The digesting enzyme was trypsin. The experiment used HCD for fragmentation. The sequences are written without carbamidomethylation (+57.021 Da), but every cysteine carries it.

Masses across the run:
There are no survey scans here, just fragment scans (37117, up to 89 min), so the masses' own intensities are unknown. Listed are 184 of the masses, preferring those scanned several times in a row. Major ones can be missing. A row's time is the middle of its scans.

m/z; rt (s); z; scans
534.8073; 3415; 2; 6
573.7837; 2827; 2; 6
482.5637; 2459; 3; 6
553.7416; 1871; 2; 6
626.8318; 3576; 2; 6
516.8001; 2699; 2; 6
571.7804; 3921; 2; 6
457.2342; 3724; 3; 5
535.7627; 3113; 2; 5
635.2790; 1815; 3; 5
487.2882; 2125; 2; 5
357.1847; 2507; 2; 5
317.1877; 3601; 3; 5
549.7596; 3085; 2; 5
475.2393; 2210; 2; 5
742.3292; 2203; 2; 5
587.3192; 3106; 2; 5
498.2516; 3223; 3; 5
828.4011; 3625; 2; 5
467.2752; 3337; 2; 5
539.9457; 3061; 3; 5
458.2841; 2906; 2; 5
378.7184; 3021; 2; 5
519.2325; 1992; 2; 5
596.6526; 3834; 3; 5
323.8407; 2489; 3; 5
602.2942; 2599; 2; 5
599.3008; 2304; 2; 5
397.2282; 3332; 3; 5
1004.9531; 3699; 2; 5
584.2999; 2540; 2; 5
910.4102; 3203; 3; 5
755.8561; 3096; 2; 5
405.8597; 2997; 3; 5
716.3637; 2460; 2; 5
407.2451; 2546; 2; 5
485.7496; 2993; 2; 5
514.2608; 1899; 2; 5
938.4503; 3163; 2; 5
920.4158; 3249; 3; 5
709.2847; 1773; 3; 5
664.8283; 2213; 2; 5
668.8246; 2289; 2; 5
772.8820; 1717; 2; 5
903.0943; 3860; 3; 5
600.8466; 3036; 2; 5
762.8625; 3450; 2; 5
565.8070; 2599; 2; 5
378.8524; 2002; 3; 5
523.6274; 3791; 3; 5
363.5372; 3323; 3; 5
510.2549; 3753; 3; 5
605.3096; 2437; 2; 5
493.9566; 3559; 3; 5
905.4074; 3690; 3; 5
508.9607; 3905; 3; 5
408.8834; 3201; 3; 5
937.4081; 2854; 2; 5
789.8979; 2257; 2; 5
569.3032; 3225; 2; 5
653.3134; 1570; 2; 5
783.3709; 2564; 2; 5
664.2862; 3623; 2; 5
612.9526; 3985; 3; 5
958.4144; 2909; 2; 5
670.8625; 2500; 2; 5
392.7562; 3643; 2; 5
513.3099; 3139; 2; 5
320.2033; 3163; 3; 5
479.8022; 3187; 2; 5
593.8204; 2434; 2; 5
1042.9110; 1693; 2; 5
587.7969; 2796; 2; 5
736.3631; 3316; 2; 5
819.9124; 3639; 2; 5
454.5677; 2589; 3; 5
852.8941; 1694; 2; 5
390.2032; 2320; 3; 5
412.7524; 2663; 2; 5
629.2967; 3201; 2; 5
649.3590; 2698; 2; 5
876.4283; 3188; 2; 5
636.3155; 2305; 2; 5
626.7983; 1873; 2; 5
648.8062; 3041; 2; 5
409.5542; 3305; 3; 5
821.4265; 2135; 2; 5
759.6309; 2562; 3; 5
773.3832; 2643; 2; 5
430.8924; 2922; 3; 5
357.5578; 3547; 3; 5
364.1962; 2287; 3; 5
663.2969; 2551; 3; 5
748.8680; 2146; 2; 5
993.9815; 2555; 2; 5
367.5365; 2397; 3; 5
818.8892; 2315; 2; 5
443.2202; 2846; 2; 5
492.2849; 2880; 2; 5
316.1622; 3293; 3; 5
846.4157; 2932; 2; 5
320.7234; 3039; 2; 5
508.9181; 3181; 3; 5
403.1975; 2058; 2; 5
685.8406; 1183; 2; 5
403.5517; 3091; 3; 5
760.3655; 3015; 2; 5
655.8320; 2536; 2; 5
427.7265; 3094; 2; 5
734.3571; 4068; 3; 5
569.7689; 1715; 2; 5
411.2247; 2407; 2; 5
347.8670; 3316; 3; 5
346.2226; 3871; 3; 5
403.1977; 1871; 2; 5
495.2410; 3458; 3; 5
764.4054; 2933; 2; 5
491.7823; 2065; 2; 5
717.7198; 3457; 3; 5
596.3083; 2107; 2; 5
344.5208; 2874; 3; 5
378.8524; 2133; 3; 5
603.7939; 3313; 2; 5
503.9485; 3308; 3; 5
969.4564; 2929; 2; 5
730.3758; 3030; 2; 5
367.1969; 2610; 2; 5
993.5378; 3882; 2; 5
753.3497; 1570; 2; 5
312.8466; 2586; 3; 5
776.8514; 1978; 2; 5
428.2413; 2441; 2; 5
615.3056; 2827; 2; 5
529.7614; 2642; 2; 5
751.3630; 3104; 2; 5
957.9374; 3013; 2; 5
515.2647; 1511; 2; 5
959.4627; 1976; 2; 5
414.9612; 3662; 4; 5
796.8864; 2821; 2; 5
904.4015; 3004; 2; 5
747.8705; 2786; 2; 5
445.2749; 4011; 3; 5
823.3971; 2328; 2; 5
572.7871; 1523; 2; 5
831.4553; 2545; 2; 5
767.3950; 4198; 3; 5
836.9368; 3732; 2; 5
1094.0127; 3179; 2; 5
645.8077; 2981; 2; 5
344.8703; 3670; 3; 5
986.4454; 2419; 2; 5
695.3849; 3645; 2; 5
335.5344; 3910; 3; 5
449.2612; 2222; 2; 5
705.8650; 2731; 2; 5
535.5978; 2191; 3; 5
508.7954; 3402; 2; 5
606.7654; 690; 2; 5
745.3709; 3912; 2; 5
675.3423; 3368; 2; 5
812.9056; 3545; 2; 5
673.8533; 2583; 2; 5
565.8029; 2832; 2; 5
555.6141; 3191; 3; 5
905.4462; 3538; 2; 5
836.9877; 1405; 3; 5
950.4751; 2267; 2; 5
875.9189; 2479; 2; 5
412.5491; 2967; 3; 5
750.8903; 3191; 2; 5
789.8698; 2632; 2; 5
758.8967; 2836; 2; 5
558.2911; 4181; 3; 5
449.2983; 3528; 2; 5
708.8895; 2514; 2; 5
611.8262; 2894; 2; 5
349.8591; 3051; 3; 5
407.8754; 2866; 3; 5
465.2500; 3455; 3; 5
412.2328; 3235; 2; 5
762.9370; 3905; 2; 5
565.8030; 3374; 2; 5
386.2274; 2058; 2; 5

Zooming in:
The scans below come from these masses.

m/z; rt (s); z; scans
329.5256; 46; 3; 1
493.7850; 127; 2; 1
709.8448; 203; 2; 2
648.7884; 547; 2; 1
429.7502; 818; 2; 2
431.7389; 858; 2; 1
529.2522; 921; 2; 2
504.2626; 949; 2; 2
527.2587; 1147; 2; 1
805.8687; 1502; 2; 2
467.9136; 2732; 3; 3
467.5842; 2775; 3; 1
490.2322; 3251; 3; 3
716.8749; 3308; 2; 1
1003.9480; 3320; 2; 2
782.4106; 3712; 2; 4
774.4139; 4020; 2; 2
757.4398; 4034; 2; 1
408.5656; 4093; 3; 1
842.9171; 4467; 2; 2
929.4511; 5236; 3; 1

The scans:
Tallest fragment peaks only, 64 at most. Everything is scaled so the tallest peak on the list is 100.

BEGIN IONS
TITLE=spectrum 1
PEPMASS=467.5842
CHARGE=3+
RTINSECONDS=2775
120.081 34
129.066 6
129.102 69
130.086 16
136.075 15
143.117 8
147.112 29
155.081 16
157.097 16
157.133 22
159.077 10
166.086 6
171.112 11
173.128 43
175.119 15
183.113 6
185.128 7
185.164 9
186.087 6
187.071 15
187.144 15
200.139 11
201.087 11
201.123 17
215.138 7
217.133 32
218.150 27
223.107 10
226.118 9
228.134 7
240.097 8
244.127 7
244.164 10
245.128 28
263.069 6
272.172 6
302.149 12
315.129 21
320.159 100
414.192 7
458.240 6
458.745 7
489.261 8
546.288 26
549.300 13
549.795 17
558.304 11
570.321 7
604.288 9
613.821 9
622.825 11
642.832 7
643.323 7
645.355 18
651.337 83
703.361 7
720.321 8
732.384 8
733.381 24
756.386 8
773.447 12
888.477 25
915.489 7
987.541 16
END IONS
Marked peaks: y1 = 147.112, y2 = 218.150, y5 = 546.288, y6 = 645.355, y7 = 773.447, y8 = 888.477, y9 = 987.541, y10^2 = 558.304, y11^2 = 622.825, y12^2 = 651.337, b2 = 157.097, b7 = 756.386, y1-NH3 = 130.086, y2-H2O = 200.139, y2-NH3 = 201.123, y10-H2O^2 = 549.300, y10-NH3^2 = 549.795, y11-H2O^2 = 613.821, a2 = 129.102, int. VA-CO = 143.117, int. GE-CO = 159.077, int. VA = 171.112, int. GE = 187.071, int. EA = 201.087, int. QV = 228.134, int. DK = 244.127, int. GEQ = 315.129
Likeliest peptide: VGEQVDKVAQEAK
Chance of being right: 99%

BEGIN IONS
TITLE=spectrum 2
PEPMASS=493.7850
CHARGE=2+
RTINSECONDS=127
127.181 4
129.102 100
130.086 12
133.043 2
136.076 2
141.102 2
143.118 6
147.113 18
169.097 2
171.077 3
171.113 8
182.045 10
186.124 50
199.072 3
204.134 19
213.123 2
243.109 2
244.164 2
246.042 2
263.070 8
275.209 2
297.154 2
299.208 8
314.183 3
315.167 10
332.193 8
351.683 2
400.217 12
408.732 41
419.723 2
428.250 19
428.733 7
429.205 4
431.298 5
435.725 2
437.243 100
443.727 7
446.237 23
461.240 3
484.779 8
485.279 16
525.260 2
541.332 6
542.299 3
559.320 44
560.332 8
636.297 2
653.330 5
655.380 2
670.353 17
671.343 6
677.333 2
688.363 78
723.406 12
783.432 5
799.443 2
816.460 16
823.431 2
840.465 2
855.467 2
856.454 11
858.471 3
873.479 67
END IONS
Marked peaks: y1 = 147.113, y2 = 204.134, y3 = 332.193, y4 = 446.237, y5 = 559.320, y6 = 688.363, y7 = 816.460, y7^2 = 408.732, y8 = 873.479, y8^2 = 437.243, b2 = 171.113, b3 = 299.208, b4 = 428.250, b5 = 541.332, b6 = 655.380, b7 = 783.432, b8 = 840.465, y1-H2O = 129.102, y1-NH3 = 130.086, y2-H2O = 186.124, y3-H2O = 314.183, y3-NH3 = 315.167, y4-NH3 = 429.205, y6-H2O = 670.353, y7-NH3^2 = 400.217, y8-H2O = 855.467, y8-NH3 = 856.454, y8-NH3^2 = 428.733, b8-NH3 = 823.431, a2 = 143.118, precursor-H2O^2 = 484.779, int. NQ = 243.109
Likeliest peptide: IGKELNQGK
Chance of being right: 99%

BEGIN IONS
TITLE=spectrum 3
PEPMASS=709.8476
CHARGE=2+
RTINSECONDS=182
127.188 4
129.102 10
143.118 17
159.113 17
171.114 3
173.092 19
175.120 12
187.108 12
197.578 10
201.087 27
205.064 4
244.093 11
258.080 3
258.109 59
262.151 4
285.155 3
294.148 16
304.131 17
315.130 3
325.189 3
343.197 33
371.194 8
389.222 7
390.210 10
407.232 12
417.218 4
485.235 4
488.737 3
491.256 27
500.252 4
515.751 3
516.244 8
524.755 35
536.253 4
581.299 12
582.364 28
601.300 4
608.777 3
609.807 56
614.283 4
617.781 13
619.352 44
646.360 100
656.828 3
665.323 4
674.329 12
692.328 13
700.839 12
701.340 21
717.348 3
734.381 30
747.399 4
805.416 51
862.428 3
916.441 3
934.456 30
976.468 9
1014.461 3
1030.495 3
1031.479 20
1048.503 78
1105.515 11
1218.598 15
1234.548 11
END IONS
Marked peaks: y1 = 175.120, y2 = 262.151, y3 = 390.210, y4 = 491.256, y5 = 619.352, y6 = 734.381, y7 = 805.416, y8 = 934.456, y9 = 1048.503, y9^2 = 524.755, y10^2 = 581.299, y11 = 1218.598, y11^2 = 609.807, y12^2 = 674.329, b2 = 201.087, b3 = 258.109, b4 = 371.194, b5 = 485.235, b6 = 614.283, y6-NH3 = 717.348, y8-H2O = 916.441, y9-H2O = 1030.495, y9-NH3 = 1031.479, y9-H2O^2 = 515.751, y9-NH3^2 = 516.244, y11-NH3^2 = 601.300, y12-H2O^2 = 665.323, a2 = 173.092, a4 = 343.197, precursor-H2O^2 = 700.839, precursor-NH3^2 = 701.340, int. GI-CO = 143.118, int. GI = 171.114, int. NE = 244.093, int. GIN = 285.155, int. NEA = 315.130
Likeliest peptide: AEGINEADKTQSR
Chance of being right: 99%

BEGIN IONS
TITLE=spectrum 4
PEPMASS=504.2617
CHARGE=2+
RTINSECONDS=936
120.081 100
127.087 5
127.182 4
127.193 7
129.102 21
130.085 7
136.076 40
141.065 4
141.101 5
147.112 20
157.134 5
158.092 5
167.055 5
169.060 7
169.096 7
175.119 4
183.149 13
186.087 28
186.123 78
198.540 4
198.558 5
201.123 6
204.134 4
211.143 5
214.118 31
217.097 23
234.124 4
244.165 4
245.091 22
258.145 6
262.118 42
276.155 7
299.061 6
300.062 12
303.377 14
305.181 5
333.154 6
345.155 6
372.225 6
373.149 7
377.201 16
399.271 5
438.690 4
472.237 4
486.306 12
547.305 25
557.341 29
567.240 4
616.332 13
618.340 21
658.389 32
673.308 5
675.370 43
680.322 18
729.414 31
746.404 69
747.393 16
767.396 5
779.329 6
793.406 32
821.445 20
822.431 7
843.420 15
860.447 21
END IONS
Marked peaks: y1 = 147.112, y2 = 276.155, y3 = 377.201, y5 = 547.305, y6 = 618.340, y7 = 675.370, y8 = 746.404, y9 = 860.447, b2 = 262.118, b3 = 333.154, y1-H2O = 129.102, y1-NH3 = 130.085, y2-H2O = 258.145, y9-NH3 = 843.420, b2-NH3 = 245.091, b4-NH3 = 373.149, a2 = 234.124, int. NA-CO = 158.092, int. NA = 186.087, immonium F = 120.081
Likeliest peptide: FNAGAGLTEK
Chance of being right: 99%

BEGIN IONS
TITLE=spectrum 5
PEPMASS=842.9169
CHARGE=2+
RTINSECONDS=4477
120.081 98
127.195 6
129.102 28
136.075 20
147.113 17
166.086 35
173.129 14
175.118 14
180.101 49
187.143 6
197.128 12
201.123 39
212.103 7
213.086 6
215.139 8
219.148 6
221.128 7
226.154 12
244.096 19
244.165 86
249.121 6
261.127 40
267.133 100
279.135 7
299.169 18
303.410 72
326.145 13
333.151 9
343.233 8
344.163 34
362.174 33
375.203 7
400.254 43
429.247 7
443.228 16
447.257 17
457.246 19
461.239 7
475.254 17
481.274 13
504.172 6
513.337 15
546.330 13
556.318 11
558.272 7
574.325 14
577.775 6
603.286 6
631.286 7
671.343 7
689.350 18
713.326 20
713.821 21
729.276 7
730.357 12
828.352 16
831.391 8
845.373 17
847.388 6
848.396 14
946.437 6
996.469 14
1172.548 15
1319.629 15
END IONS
Marked peaks: y1 = 166.086, y2 = 267.133, y6 = 671.343, y9 = 996.469, b2 = 261.127, b3 = 362.174, b4 = 475.254, b5 = 574.325, b6 = 689.350, b11 = 1172.548, b12 = 1319.629, y2-H2O = 249.121, b2-CH4SO = 197.128, b3-H2O = 344.163, b4-H2O = 457.246, b5-H2O = 556.318, a5 = 546.330, int. PNN = 326.145, int. M(ox)TIV = 461.239, int. PNNTGF = 631.286, immonium F = 120.081
Likeliest peptide: LM(ox)TIVDPNNTGFVTF
Chance of being right: 99%

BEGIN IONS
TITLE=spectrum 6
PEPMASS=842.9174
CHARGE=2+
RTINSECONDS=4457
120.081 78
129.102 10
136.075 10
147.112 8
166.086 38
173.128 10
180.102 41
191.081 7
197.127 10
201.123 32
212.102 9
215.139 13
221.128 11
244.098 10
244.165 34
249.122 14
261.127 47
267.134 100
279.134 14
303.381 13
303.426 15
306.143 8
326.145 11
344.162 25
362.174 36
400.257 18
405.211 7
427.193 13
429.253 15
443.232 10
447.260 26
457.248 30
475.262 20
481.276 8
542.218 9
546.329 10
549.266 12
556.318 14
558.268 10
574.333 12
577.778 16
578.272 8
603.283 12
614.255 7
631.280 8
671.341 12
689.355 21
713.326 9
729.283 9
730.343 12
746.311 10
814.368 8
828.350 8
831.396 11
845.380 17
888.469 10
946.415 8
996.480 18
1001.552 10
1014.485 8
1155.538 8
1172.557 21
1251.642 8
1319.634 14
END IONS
Same precursor as scan 5 and at about the same time. The peaks in common include that scan's b5, b6, b11, b12, y1, y2, y6 and y9.
Marked peaks: y1 = 166.086, y2 = 267.134, y6 = 671.341, y9 = 996.480, b2 = 261.127, b3 = 362.174, b4 = 475.262, b5 = 574.333, b6 = 689.355, b9 = 1014.485, b11 = 1172.557, b12 = 1319.634, y2-H2O = 249.122, b2-CH4SO = 197.127, b3-H2O = 344.162, b4-H2O = 457.248, b5-H2O = 556.318, b11-NH3 = 1155.538, a5 = 546.329, int. VT-CO = 173.128, int. VT = 201.123, int. PN = 212.102, int. TI = 215.139, int. TGF = 306.143, int. PNN = 326.145, int. TGFV = 405.211, int. PNNT = 427.193, int. PNNTGF = 631.280, immonium F = 120.081
Likeliest peptide: LM(ox)TIVDPNNTGFVTF
Chance of being right: 99%

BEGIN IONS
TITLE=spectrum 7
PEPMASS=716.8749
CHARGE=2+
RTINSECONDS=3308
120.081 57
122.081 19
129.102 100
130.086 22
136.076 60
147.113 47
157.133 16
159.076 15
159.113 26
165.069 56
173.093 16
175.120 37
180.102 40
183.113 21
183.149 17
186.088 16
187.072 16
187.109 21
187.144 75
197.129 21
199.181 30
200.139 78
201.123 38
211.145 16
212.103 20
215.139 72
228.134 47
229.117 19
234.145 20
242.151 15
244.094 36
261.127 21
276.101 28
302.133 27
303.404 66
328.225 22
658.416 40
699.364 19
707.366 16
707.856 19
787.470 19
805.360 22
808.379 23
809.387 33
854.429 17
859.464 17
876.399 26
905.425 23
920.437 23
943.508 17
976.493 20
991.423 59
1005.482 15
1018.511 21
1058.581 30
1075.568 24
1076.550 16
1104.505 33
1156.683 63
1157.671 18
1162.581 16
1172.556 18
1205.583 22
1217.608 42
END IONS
Marked peaks: y1 = 175.120, y7 = 805.360, y8 = 876.399, y9 = 991.423, y10 = 1104.505, y11 = 1217.608, b2 = 215.139, b3 = 328.225, b2-H2O = 197.129, a2 = 187.144, precursor-H2O^2 = 707.366, precursor-NH3^2 = 707.856, int. AGV = 228.134
Likeliest peptide: TILLDANCEAGVR as its M+1 isotope
Chance of being right: 90%

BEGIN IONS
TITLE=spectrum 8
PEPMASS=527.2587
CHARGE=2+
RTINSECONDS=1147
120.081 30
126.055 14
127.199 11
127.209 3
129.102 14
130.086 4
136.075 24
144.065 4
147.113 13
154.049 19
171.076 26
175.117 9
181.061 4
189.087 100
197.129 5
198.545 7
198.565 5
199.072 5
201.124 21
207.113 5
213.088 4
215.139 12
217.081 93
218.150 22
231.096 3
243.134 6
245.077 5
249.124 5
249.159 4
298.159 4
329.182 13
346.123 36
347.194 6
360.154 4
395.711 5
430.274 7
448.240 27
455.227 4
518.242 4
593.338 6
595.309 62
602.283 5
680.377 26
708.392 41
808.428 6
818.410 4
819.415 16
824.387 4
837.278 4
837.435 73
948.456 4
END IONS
Marked peaks: y1 = 147.113, y2 = 218.150, y3 = 347.194, y4 = 448.240, y5 = 595.309, y5^2 = 298.159, y6 = 708.392, y7 = 837.435, b2 = 217.081, b3 = 346.123, y1-H2O = 129.102, y1-NH3 = 130.086, y2-NH3 = 201.124, y3-H2O = 329.182, b2-H2O = 199.072, a2 = 189.087, int. TE-H2O = 213.088, int. EI-CO = 215.139, int. TE = 231.096, int. EI = 243.134, int. FT = 249.124, immonium F = 120.081
Likeliest peptide: SEEIFTEAK
Chance of being right: 99%

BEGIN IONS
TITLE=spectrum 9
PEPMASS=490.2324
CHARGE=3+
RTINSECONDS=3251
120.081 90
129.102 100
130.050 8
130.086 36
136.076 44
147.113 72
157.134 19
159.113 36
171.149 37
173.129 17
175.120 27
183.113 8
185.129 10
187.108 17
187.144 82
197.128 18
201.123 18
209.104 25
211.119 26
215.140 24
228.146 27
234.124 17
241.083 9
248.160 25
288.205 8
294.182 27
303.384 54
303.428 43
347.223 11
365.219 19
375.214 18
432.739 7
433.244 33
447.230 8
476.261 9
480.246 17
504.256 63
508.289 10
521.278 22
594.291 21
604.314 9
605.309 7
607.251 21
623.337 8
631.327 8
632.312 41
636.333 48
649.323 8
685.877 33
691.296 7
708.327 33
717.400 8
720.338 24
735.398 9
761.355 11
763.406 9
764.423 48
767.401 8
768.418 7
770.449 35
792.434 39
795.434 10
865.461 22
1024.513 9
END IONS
Marked peaks: y1 = 147.113, y2 = 294.182, y3 = 365.219, y3^2 = 183.113, y4 = 480.246, y5 = 594.291, y6 = 708.327, b2 = 228.146, b3 = 375.214, b4 = 504.256, b5 = 632.312, b6 = 761.355, y1-H2O = 129.102, y1-NH3 = 130.086, b2-NH3 = 211.119, a3 = 347.223, a4 = 476.261, immonium F = 120.081
Likeliest peptide: ARFEQENNDAFK
Chance of being right: 99%

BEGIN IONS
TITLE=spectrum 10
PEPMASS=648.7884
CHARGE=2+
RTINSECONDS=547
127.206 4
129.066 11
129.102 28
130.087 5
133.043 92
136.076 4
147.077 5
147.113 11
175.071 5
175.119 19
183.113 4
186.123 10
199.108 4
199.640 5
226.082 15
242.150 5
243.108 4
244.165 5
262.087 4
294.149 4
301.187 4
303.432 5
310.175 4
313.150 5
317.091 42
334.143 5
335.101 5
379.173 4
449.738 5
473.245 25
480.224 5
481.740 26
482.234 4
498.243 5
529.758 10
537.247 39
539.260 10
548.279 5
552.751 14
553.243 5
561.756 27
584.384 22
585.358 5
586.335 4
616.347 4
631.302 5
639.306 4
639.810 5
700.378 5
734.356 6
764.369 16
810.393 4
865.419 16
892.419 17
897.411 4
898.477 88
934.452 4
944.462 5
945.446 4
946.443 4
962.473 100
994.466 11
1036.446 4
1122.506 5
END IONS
Marked peaks: y1 = 175.119, y3 = 379.173, y4 = 480.224, y5 = 537.247, y7 = 764.369, y8 = 865.419, y9 = 962.473, y9^2 = 481.740, y10 = 1122.506, y10^2 = 561.756, b2 = 175.071, b3 = 335.101, y5-CH4SO = 473.245, y6-CH4SO = 586.335, y7-CH4SO = 700.378, y9-CH4SO = 898.477, y9-H2O = 944.462, y9-NH3 = 945.446, y9-CH4SO^2 = 449.738, y10-CH4SO^2 = 529.758, y10-H2O^2 = 552.751, y10-NH3^2 = 553.243, b3-H2O = 317.091, a2 = 147.077, int. PT = 199.108, int. PTN = 313.150, immonium C(cam) = 133.043, y9-NH3 isotope = 946.443
Likeliest peptide: SSCPTNLGTGM(ox)R
Chance of being right: 99%

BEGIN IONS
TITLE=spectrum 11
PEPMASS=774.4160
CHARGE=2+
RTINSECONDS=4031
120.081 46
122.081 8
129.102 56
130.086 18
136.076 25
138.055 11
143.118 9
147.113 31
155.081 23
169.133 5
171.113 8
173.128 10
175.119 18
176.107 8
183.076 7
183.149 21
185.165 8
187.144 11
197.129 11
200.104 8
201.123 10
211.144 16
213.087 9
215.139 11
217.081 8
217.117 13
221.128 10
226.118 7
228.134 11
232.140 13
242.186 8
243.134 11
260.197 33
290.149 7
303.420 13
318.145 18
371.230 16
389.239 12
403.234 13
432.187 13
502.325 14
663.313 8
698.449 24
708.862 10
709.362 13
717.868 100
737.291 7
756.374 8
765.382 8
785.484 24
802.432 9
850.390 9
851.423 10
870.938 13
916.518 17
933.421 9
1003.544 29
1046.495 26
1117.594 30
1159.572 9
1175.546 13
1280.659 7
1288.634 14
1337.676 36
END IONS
Marked peaks: y1 = 147.113, y2 = 260.197, y3 = 389.239, y4 = 502.325, y6 = 698.449, y7 = 785.484, y8 = 916.518, y9 = 1003.544, y10 = 1117.594, y11 = 1280.659, y12 = 1337.676, y13^2 = 717.868, b2 = 211.144, b10 = 1046.495, b11 = 1159.572, b12 = 1288.634, y1-H2O = 129.102, y1-NH3 = 130.086, y2-H2O = 242.186, y3-H2O = 371.230, y13-H2O^2 = 708.862, y13-NH3^2 = 709.362, a2 = 183.149, int. PG = 155.081, int. PV-CO = 169.133, int. PV = 197.129, int. IE-CO = 215.139, int. IE = 243.134, int. PGY = 318.145, int. PGYN = 432.187, immonium Y = 136.076
Likeliest peptide: IPGYNSMSPVIELK
Chance of being right: 90%

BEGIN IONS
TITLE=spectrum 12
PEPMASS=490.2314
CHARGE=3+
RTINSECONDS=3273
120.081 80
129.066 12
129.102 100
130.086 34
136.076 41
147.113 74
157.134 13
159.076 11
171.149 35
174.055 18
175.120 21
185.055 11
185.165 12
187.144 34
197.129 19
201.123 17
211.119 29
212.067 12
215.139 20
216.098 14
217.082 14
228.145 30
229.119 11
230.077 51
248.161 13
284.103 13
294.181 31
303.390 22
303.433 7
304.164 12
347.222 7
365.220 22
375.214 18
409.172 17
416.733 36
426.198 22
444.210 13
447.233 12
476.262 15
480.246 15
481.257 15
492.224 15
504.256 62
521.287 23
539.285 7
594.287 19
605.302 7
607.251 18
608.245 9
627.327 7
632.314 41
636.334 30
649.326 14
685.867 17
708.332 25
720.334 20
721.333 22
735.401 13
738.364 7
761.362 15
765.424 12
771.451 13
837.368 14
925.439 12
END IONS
Same precursor as scan 9 and at about the same time. Shared peaks include that scan's b5, b6, y1, y2, y3, y4, y5 and y6.
Marked peaks: y1 = 147.113, y2 = 294.181, y3 = 365.220, y4 = 480.246, y5 = 594.287, y6 = 708.332, y7 = 837.368, b2 = 228.145, b3 = 375.214, b4 = 504.256, b5 = 632.314, b6 = 761.362, y1-H2O = 129.102, y1-NH3 = 130.086, b2-NH3 = 211.119, a3 = 347.222, a4 = 476.262, immonium F = 120.081
Likeliest peptide: ARFEQENNDAFK
Chance of being right: 99%

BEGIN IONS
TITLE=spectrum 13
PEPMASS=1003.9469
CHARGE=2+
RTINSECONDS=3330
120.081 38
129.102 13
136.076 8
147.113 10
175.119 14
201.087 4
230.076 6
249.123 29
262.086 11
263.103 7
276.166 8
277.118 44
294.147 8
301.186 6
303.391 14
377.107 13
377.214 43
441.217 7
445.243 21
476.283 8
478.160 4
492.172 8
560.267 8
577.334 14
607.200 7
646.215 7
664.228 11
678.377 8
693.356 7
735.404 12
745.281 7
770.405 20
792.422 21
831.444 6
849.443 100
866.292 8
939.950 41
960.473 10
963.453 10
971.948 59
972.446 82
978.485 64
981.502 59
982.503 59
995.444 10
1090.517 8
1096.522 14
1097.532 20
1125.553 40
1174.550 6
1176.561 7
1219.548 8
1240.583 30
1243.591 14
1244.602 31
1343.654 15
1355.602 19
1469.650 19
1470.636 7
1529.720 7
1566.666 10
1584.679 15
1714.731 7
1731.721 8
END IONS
Marked peaks: y1 = 147.113, y2 = 294.147, y3 = 441.217, b9 = 1090.517, b10 = 1219.548, b13 = 1566.666, y1-H2O = 129.102, y2-NH3 = 277.118, precursor-CH4SO^2 = 971.948, precursor-NH3^2 = 995.444, immonium F = 120.081, immonium Y = 136.076, precursor-CH4SO^2 isotope = 972.446
Likeliest peptide: LAEQAERYEEM(ox)AEFM(ox)K
Chance of being right: 90%

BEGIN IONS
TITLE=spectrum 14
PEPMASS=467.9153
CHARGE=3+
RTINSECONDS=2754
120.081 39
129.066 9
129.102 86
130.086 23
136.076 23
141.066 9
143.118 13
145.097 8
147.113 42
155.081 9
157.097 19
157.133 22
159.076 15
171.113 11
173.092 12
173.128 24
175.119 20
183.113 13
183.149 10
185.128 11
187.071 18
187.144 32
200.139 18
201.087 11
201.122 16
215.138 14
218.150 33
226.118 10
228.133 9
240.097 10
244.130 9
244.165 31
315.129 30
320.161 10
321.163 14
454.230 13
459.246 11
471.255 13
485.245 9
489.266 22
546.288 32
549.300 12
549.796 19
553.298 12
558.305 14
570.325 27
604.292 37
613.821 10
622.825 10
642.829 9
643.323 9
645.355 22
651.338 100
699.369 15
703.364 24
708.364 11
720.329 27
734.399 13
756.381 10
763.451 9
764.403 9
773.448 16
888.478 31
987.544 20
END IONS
Marked peaks: y1 = 147.113, y2 = 218.150, y5 = 546.288, y6 = 645.355, y7 = 773.448, y8 = 888.478, y9 = 987.544, y10^2 = 558.305, y11^2 = 622.825, y12^2 = 651.338, b2 = 157.097, b7 = 756.381, y1-NH3 = 130.086, y2-H2O = 200.139, y2-NH3 = 201.122, y10-H2O^2 = 549.300, y10-NH3^2 = 549.796, y11-H2O^2 = 613.821, y12-NH3^2 = 642.829, a2 = 129.102, int. VA-CO = 143.118, int. GE-CO = 159.076, int. VA = 171.113, int. EA-CO = 173.092, int. GE = 187.071, int. EA = 201.087, int. QV = 228.133, int. DK = 244.130, int. GEQ = 315.129
Likeliest peptide: VGEQVDKVAQEAK as its M+1 isotope
Chance of being right: 90%
Probable second peptide in the scan: KVENVEVDGSTPK/3 at m/z 467.91, with y2 = 244.165, b4 = 471.255, y5 = 489.266, b5 = 570.325, y6 = 604.292, b6 = 699.369, y7 = 703.364

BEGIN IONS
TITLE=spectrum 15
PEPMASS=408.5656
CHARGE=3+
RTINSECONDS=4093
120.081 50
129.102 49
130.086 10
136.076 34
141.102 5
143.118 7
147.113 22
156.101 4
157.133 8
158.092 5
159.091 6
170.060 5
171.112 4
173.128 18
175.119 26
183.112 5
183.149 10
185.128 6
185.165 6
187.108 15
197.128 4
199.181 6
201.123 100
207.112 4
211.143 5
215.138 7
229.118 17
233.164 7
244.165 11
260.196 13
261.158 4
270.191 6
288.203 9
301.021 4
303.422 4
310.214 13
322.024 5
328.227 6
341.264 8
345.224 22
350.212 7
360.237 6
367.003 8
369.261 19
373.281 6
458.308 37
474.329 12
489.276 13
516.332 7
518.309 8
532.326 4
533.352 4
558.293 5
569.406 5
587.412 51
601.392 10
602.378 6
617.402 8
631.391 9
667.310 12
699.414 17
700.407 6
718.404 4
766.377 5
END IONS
Marked peaks: y1 = 175.119, y2 = 288.203, y3 = 345.224, y4 = 458.308, b5 = 667.310, b6 = 766.377, y1-NH3 = 158.092, y2-H2O = 270.191, immonium Y = 136.076
Likeliest peptide: M(ox)KLDYVLGLR
Chance of being right: 80%

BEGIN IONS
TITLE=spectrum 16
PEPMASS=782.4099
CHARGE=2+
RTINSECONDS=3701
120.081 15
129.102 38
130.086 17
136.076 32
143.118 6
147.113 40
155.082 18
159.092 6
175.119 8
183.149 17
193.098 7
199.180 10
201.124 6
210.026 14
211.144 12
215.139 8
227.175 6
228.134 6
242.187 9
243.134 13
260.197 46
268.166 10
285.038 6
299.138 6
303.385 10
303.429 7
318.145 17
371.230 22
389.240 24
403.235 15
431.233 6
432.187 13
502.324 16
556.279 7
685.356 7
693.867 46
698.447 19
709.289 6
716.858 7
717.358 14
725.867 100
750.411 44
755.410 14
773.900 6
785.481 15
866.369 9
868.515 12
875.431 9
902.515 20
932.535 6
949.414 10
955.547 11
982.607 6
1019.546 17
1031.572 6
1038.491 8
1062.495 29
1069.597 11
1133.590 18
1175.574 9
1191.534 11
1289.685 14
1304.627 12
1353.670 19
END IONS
Compared with scan 11, this peptide measures about 15.99 Da heavier. Shared peaks include that scan's b2, y1, y2, y3, y4, y6 and y7. Shifted by that mass: scan 11's b10 to 1062.495, b11 to 1175.574, b12 to 1304.627, y9 to 1019.546, y10 to 1133.590.
Marked peaks: y1 = 147.113, y2 = 260.197, y3 = 389.240, y4 = 502.324, y6 = 698.447, y7 = 785.481, y9 = 1019.546, y10 = 1133.590, y12 = 1353.670, y13^2 = 725.867, b2 = 211.144, b3 = 268.166, b4 = 431.233, b8 = 866.369, b10 = 1062.495, b11 = 1175.574, b12 = 1304.627, y1-H2O = 129.102, y1-NH3 = 130.086, y2-H2O = 242.187, y3-H2O = 371.230, y8-CH4SO = 868.515, y9-CH4SO = 955.547, y10-CH4SO = 1069.597, y13-CH4SO^2 = 693.867, y13-H2O^2 = 716.858, y13-NH3^2 = 717.358, a2 = 183.149, a4 = 403.235, precursor-CH4SO^2 = 750.411, precursor-NH3^2 = 773.900, int. PG = 155.082, int. IE-CO = 215.139, int. IE = 243.134, int. PGY = 318.145, int. PGYN = 432.187, immonium Y = 136.076
Likeliest peptide: IPGYNSM(ox)SPVIELK
Chance of being right: 99%

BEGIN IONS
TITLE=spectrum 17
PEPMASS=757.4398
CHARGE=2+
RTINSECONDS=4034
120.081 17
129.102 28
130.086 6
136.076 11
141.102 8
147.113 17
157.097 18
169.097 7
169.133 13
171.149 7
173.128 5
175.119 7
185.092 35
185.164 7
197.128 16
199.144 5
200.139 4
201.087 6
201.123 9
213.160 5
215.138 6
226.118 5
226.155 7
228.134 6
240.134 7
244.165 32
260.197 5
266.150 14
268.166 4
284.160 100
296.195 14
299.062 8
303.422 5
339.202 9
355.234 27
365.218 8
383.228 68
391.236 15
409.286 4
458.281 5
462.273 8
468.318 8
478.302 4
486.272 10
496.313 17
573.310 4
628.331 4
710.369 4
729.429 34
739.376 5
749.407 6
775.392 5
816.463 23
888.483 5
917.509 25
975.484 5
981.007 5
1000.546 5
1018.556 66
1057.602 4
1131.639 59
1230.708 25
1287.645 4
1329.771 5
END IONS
Marked peaks: y1 = 147.113, y2 = 244.165, y3 = 391.236, y4 = 462.273, y7 = 729.429, y7^2 = 365.218, y8 = 816.463, y9 = 917.509, y10 = 1018.556, y11 = 1131.639, y12 = 1230.708, y13 = 1329.771, b2 = 185.092, b3 = 284.160, b4 = 383.228, b5 = 496.313, y1-H2O = 129.102, y1-NH3 = 130.086, y2-H2O = 226.155, y10-H2O = 1000.546, b3-H2O = 266.150, b5-H2O = 478.302, a2 = 157.097, a4 = 355.234, a5 = 468.318, int. PV-CO = 169.133, int. VV-CO = 171.149, int. VI-CO = 185.164, int. PV = 197.128, int. VV = 199.144, int. VI = 213.160, int. IT = 215.138, int. PGL = 268.166, int. PVV = 296.195, int. PGLA = 339.202, int. PGLAF = 486.272, immonium F = 120.081
Likeliest peptide: SPVVITTSPGLAFPK
Chance of being right: 99%

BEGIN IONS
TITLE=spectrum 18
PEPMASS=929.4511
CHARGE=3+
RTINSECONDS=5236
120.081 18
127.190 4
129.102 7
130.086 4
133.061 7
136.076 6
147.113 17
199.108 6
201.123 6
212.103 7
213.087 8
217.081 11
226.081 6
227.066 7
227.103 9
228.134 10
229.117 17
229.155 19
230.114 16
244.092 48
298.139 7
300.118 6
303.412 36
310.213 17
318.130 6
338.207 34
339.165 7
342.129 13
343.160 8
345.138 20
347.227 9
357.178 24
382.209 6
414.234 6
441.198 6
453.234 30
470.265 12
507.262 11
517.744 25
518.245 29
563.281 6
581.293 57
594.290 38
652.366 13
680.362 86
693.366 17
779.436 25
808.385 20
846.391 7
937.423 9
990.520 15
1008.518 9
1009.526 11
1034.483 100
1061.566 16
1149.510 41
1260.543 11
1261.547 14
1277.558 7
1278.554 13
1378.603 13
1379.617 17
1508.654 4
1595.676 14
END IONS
Marked peaks: y1 = 147.113, y3 = 347.227, y4 = 507.262, y5 = 594.290, y6 = 693.366, y7 = 808.385, y8 = 937.423, y9 = 1034.483, y9^2 = 517.744, y10 = 1149.510, y11 = 1277.558, y12 = 1378.603, b3 = 338.207, b4 = 453.234, b5 = 581.293, b6 = 680.362, b7 = 779.436, y1-H2O = 129.102, y1-NH3 = 130.086, y2-NH3 = 229.155, y11-NH3 = 1260.543, b5-H2O = 563.281, b9-H2O = 990.520, b10-H2O = 1061.566, a3 = 310.213, a6 = 652.366, int. PE-CO = 199.108, int. LS = 201.123, int. QT-H2O = 212.103, int. DP = 213.087, int. SE = 217.081, int. PE = 227.103, int. QV = 228.134, int. ID = 229.117, int. QT = 230.114, int. DQ = 244.092, int. SET-H2O = 300.118, int. SET = 318.130, int. DPE = 342.129, int. DQV = 343.160, int. TQD = 345.138, int. IDQ = 357.178, int. QTAL = 414.234, int. PEDV = 441.198, y9^2 isotope = 518.245, y11-NH3 isotope = 1261.547, y12 isotope = 1379.617
Likeliest peptide: (pyro)-QLIDQVVQTALSETQDPEDVSCTVK
Chance of being right: 99%

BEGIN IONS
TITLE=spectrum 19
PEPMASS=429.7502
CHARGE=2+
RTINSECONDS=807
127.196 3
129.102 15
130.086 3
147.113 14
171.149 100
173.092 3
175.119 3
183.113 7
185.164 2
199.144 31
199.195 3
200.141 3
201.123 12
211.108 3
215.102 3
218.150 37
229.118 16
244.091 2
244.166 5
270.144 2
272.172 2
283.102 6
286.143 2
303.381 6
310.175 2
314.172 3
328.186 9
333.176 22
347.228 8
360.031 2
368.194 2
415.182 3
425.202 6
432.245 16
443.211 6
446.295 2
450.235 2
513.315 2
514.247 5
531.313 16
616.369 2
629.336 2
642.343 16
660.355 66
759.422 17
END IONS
Marked peaks: y1 = 147.113, y2 = 218.150, y3 = 333.176, y4 = 432.245, y5 = 531.313, y6 = 660.355, y7 = 759.422, b2 = 199.144, b3 = 328.186, y1-H2O = 129.102, y1-NH3 = 130.086, y2-H2O = 200.141, y2-NH3 = 201.123, y6-H2O = 642.343, b3-H2O = 310.175, a2 = 171.149, int. VE-H2O = 211.108, int. VD = 215.102, int. VE = 229.118, int. VVD = 314.172, int. EVVD = 443.211
Likeliest peptide: VVEVVDAK
Chance of being right: 99%

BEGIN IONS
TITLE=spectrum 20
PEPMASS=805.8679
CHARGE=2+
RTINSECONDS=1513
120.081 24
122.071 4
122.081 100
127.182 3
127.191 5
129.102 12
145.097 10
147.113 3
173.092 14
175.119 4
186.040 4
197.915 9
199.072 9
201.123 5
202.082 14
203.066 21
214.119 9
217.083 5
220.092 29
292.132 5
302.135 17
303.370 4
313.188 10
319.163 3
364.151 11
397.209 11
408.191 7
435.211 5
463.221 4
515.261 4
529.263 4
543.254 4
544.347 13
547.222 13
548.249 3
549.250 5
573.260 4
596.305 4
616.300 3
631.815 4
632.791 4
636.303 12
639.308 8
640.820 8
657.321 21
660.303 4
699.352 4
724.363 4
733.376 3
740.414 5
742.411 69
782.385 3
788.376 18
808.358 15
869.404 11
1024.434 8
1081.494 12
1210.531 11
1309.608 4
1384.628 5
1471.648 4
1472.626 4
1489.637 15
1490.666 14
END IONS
Marked peaks: y1 = 147.113, y7 = 733.376, y10 = 1081.494, y11 = 1210.531, y12 = 1309.608, b2 = 173.092, b3 = 302.135, y1-H2O = 129.102, y2-NH3 = 201.123, a2 = 145.097
Likeliest peptide: TAEVESCTTGEDLAK
Chance of being right: 80%

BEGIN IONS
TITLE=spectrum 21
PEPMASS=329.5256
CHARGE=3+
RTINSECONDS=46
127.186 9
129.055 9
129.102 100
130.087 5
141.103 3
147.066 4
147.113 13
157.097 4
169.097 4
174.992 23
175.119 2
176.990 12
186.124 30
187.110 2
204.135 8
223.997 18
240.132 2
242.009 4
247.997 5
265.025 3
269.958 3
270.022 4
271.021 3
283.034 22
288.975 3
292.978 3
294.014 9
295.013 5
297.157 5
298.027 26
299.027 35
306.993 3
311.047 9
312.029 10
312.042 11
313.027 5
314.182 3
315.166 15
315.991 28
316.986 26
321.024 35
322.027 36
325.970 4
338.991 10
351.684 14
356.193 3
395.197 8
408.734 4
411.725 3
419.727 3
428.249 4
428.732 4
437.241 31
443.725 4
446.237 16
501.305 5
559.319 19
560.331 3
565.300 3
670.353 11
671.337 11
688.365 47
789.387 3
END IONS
Same neutral mass as scan 2, at another charge. Recurring here: that scan's b4, y1, y2, y4, y5, y6, y7^2 and y8^2.
Marked peaks: y1 = 147.113, y2 = 204.135, y4 = 446.237, y5 = 559.319, y6 = 688.365, y7^2 = 408.734, y8^2 = 437.241, b4 = 428.249, y1-H2O = 129.102, y1-NH3 = 130.087, y2-H2O = 186.124, y2-NH3 = 187.110, y3-H2O = 314.182, y3-NH3 = 315.166, y6-H2O = 670.353, y6-NH3 = 671.337, y8-NH3^2 = 428.732, b3-H2O^2 = 141.103, b8-H2O^2 = 411.725, int. LNQ = 356.193
Likeliest peptide: IGKELNQGK
Chance of being right: 99%

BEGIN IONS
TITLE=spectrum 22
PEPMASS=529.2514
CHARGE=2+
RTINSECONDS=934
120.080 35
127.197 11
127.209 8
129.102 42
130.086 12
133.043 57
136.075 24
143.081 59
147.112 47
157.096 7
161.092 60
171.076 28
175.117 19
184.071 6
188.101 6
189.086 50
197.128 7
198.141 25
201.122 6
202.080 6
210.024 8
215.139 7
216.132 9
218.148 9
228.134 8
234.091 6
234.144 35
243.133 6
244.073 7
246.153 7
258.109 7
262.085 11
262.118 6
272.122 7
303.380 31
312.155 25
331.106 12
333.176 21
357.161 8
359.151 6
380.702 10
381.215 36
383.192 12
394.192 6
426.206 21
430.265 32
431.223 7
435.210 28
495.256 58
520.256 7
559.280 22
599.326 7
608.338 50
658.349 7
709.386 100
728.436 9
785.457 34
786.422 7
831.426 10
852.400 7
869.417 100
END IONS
Marked peaks: y1 = 147.112, y2 = 234.144, y3 = 381.215, y4 = 495.256, y5 = 608.338, y6 = 709.386, y7 = 869.417, y7^2 = 435.210, b2 = 189.086, y1-H2O = 129.102, y1-NH3 = 130.086, y2-H2O = 216.132, y7-H2O^2 = 426.206, b2-H2O = 171.076, b3-H2O = 331.106, a2 = 161.092, int. TI-H2O = 197.128, int. TI = 215.139, int. IN = 228.134, int. TC-CO = 234.091, int. TC-H2O = 244.073, int. TC = 262.085, int. NF = 262.118, immonium F = 120.080, immonium C(cam) = 133.043
Likeliest peptide: STCTINFSK
Chance of being right: 99%

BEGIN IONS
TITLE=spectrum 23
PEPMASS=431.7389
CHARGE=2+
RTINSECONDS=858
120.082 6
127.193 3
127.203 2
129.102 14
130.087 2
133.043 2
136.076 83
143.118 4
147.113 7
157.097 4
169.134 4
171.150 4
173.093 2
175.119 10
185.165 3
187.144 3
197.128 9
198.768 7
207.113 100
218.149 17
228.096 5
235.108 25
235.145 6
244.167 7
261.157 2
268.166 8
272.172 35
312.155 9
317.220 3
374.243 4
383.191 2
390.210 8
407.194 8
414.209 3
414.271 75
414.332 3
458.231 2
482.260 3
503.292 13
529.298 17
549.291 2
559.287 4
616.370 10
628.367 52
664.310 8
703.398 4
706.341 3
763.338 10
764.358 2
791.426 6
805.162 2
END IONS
Marked peaks: y1 = 147.113, y2 = 218.149, y3 = 317.220, y4 = 414.271, y5 = 529.298, y6 = 628.367, y7 = 791.426, b2 = 235.108, y1-H2O = 129.102, y1-NH3 = 130.087, a2 = 207.113, int. PV-CO = 169.134, int. PV = 197.128, int. PVA = 268.166, int. VDP = 312.155, int. DPVA = 383.191, immonium Y = 136.076
Likeliest peptide: AYVDPVAK
Chance of being right: 99%

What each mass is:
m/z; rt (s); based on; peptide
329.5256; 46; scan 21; IGKELNQGK
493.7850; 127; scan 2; IGKELNQGK
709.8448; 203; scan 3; AEGINEADKTQSR
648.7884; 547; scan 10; SSCPTNLGTGM(ox)R
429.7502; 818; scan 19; VVEVVDAK
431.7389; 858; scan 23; AYVDPVAK
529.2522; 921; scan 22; STCTINFSK
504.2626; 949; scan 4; FNAGAGLTEK
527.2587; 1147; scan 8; SEEIFTEAK
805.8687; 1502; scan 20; TAEVESCTTGEDLAK (uncertain)
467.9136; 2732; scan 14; VGEQVDKVAQEAK as its M+1 isotope
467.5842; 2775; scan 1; VGEQVDKVAQEAK
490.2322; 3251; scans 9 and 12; ARFEQENNDAFK
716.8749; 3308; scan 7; TILLDANCEAGVR as its M+1 isotope
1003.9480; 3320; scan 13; LAEQAERYEEM(ox)AEFM(ox)K
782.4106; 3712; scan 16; IPGYNSM(ox)SPVIELK
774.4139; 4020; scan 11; IPGYNSMSPVIELK
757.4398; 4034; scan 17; SPVVITTSPGLAFPK
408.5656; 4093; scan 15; M(ox)KLDYVLGLR (uncertain)
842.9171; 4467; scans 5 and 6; LM(ox)TIVDPNNTGFVTF
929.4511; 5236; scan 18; (pyro)-QLIDQVVQTALSETQDPEDVSCTVK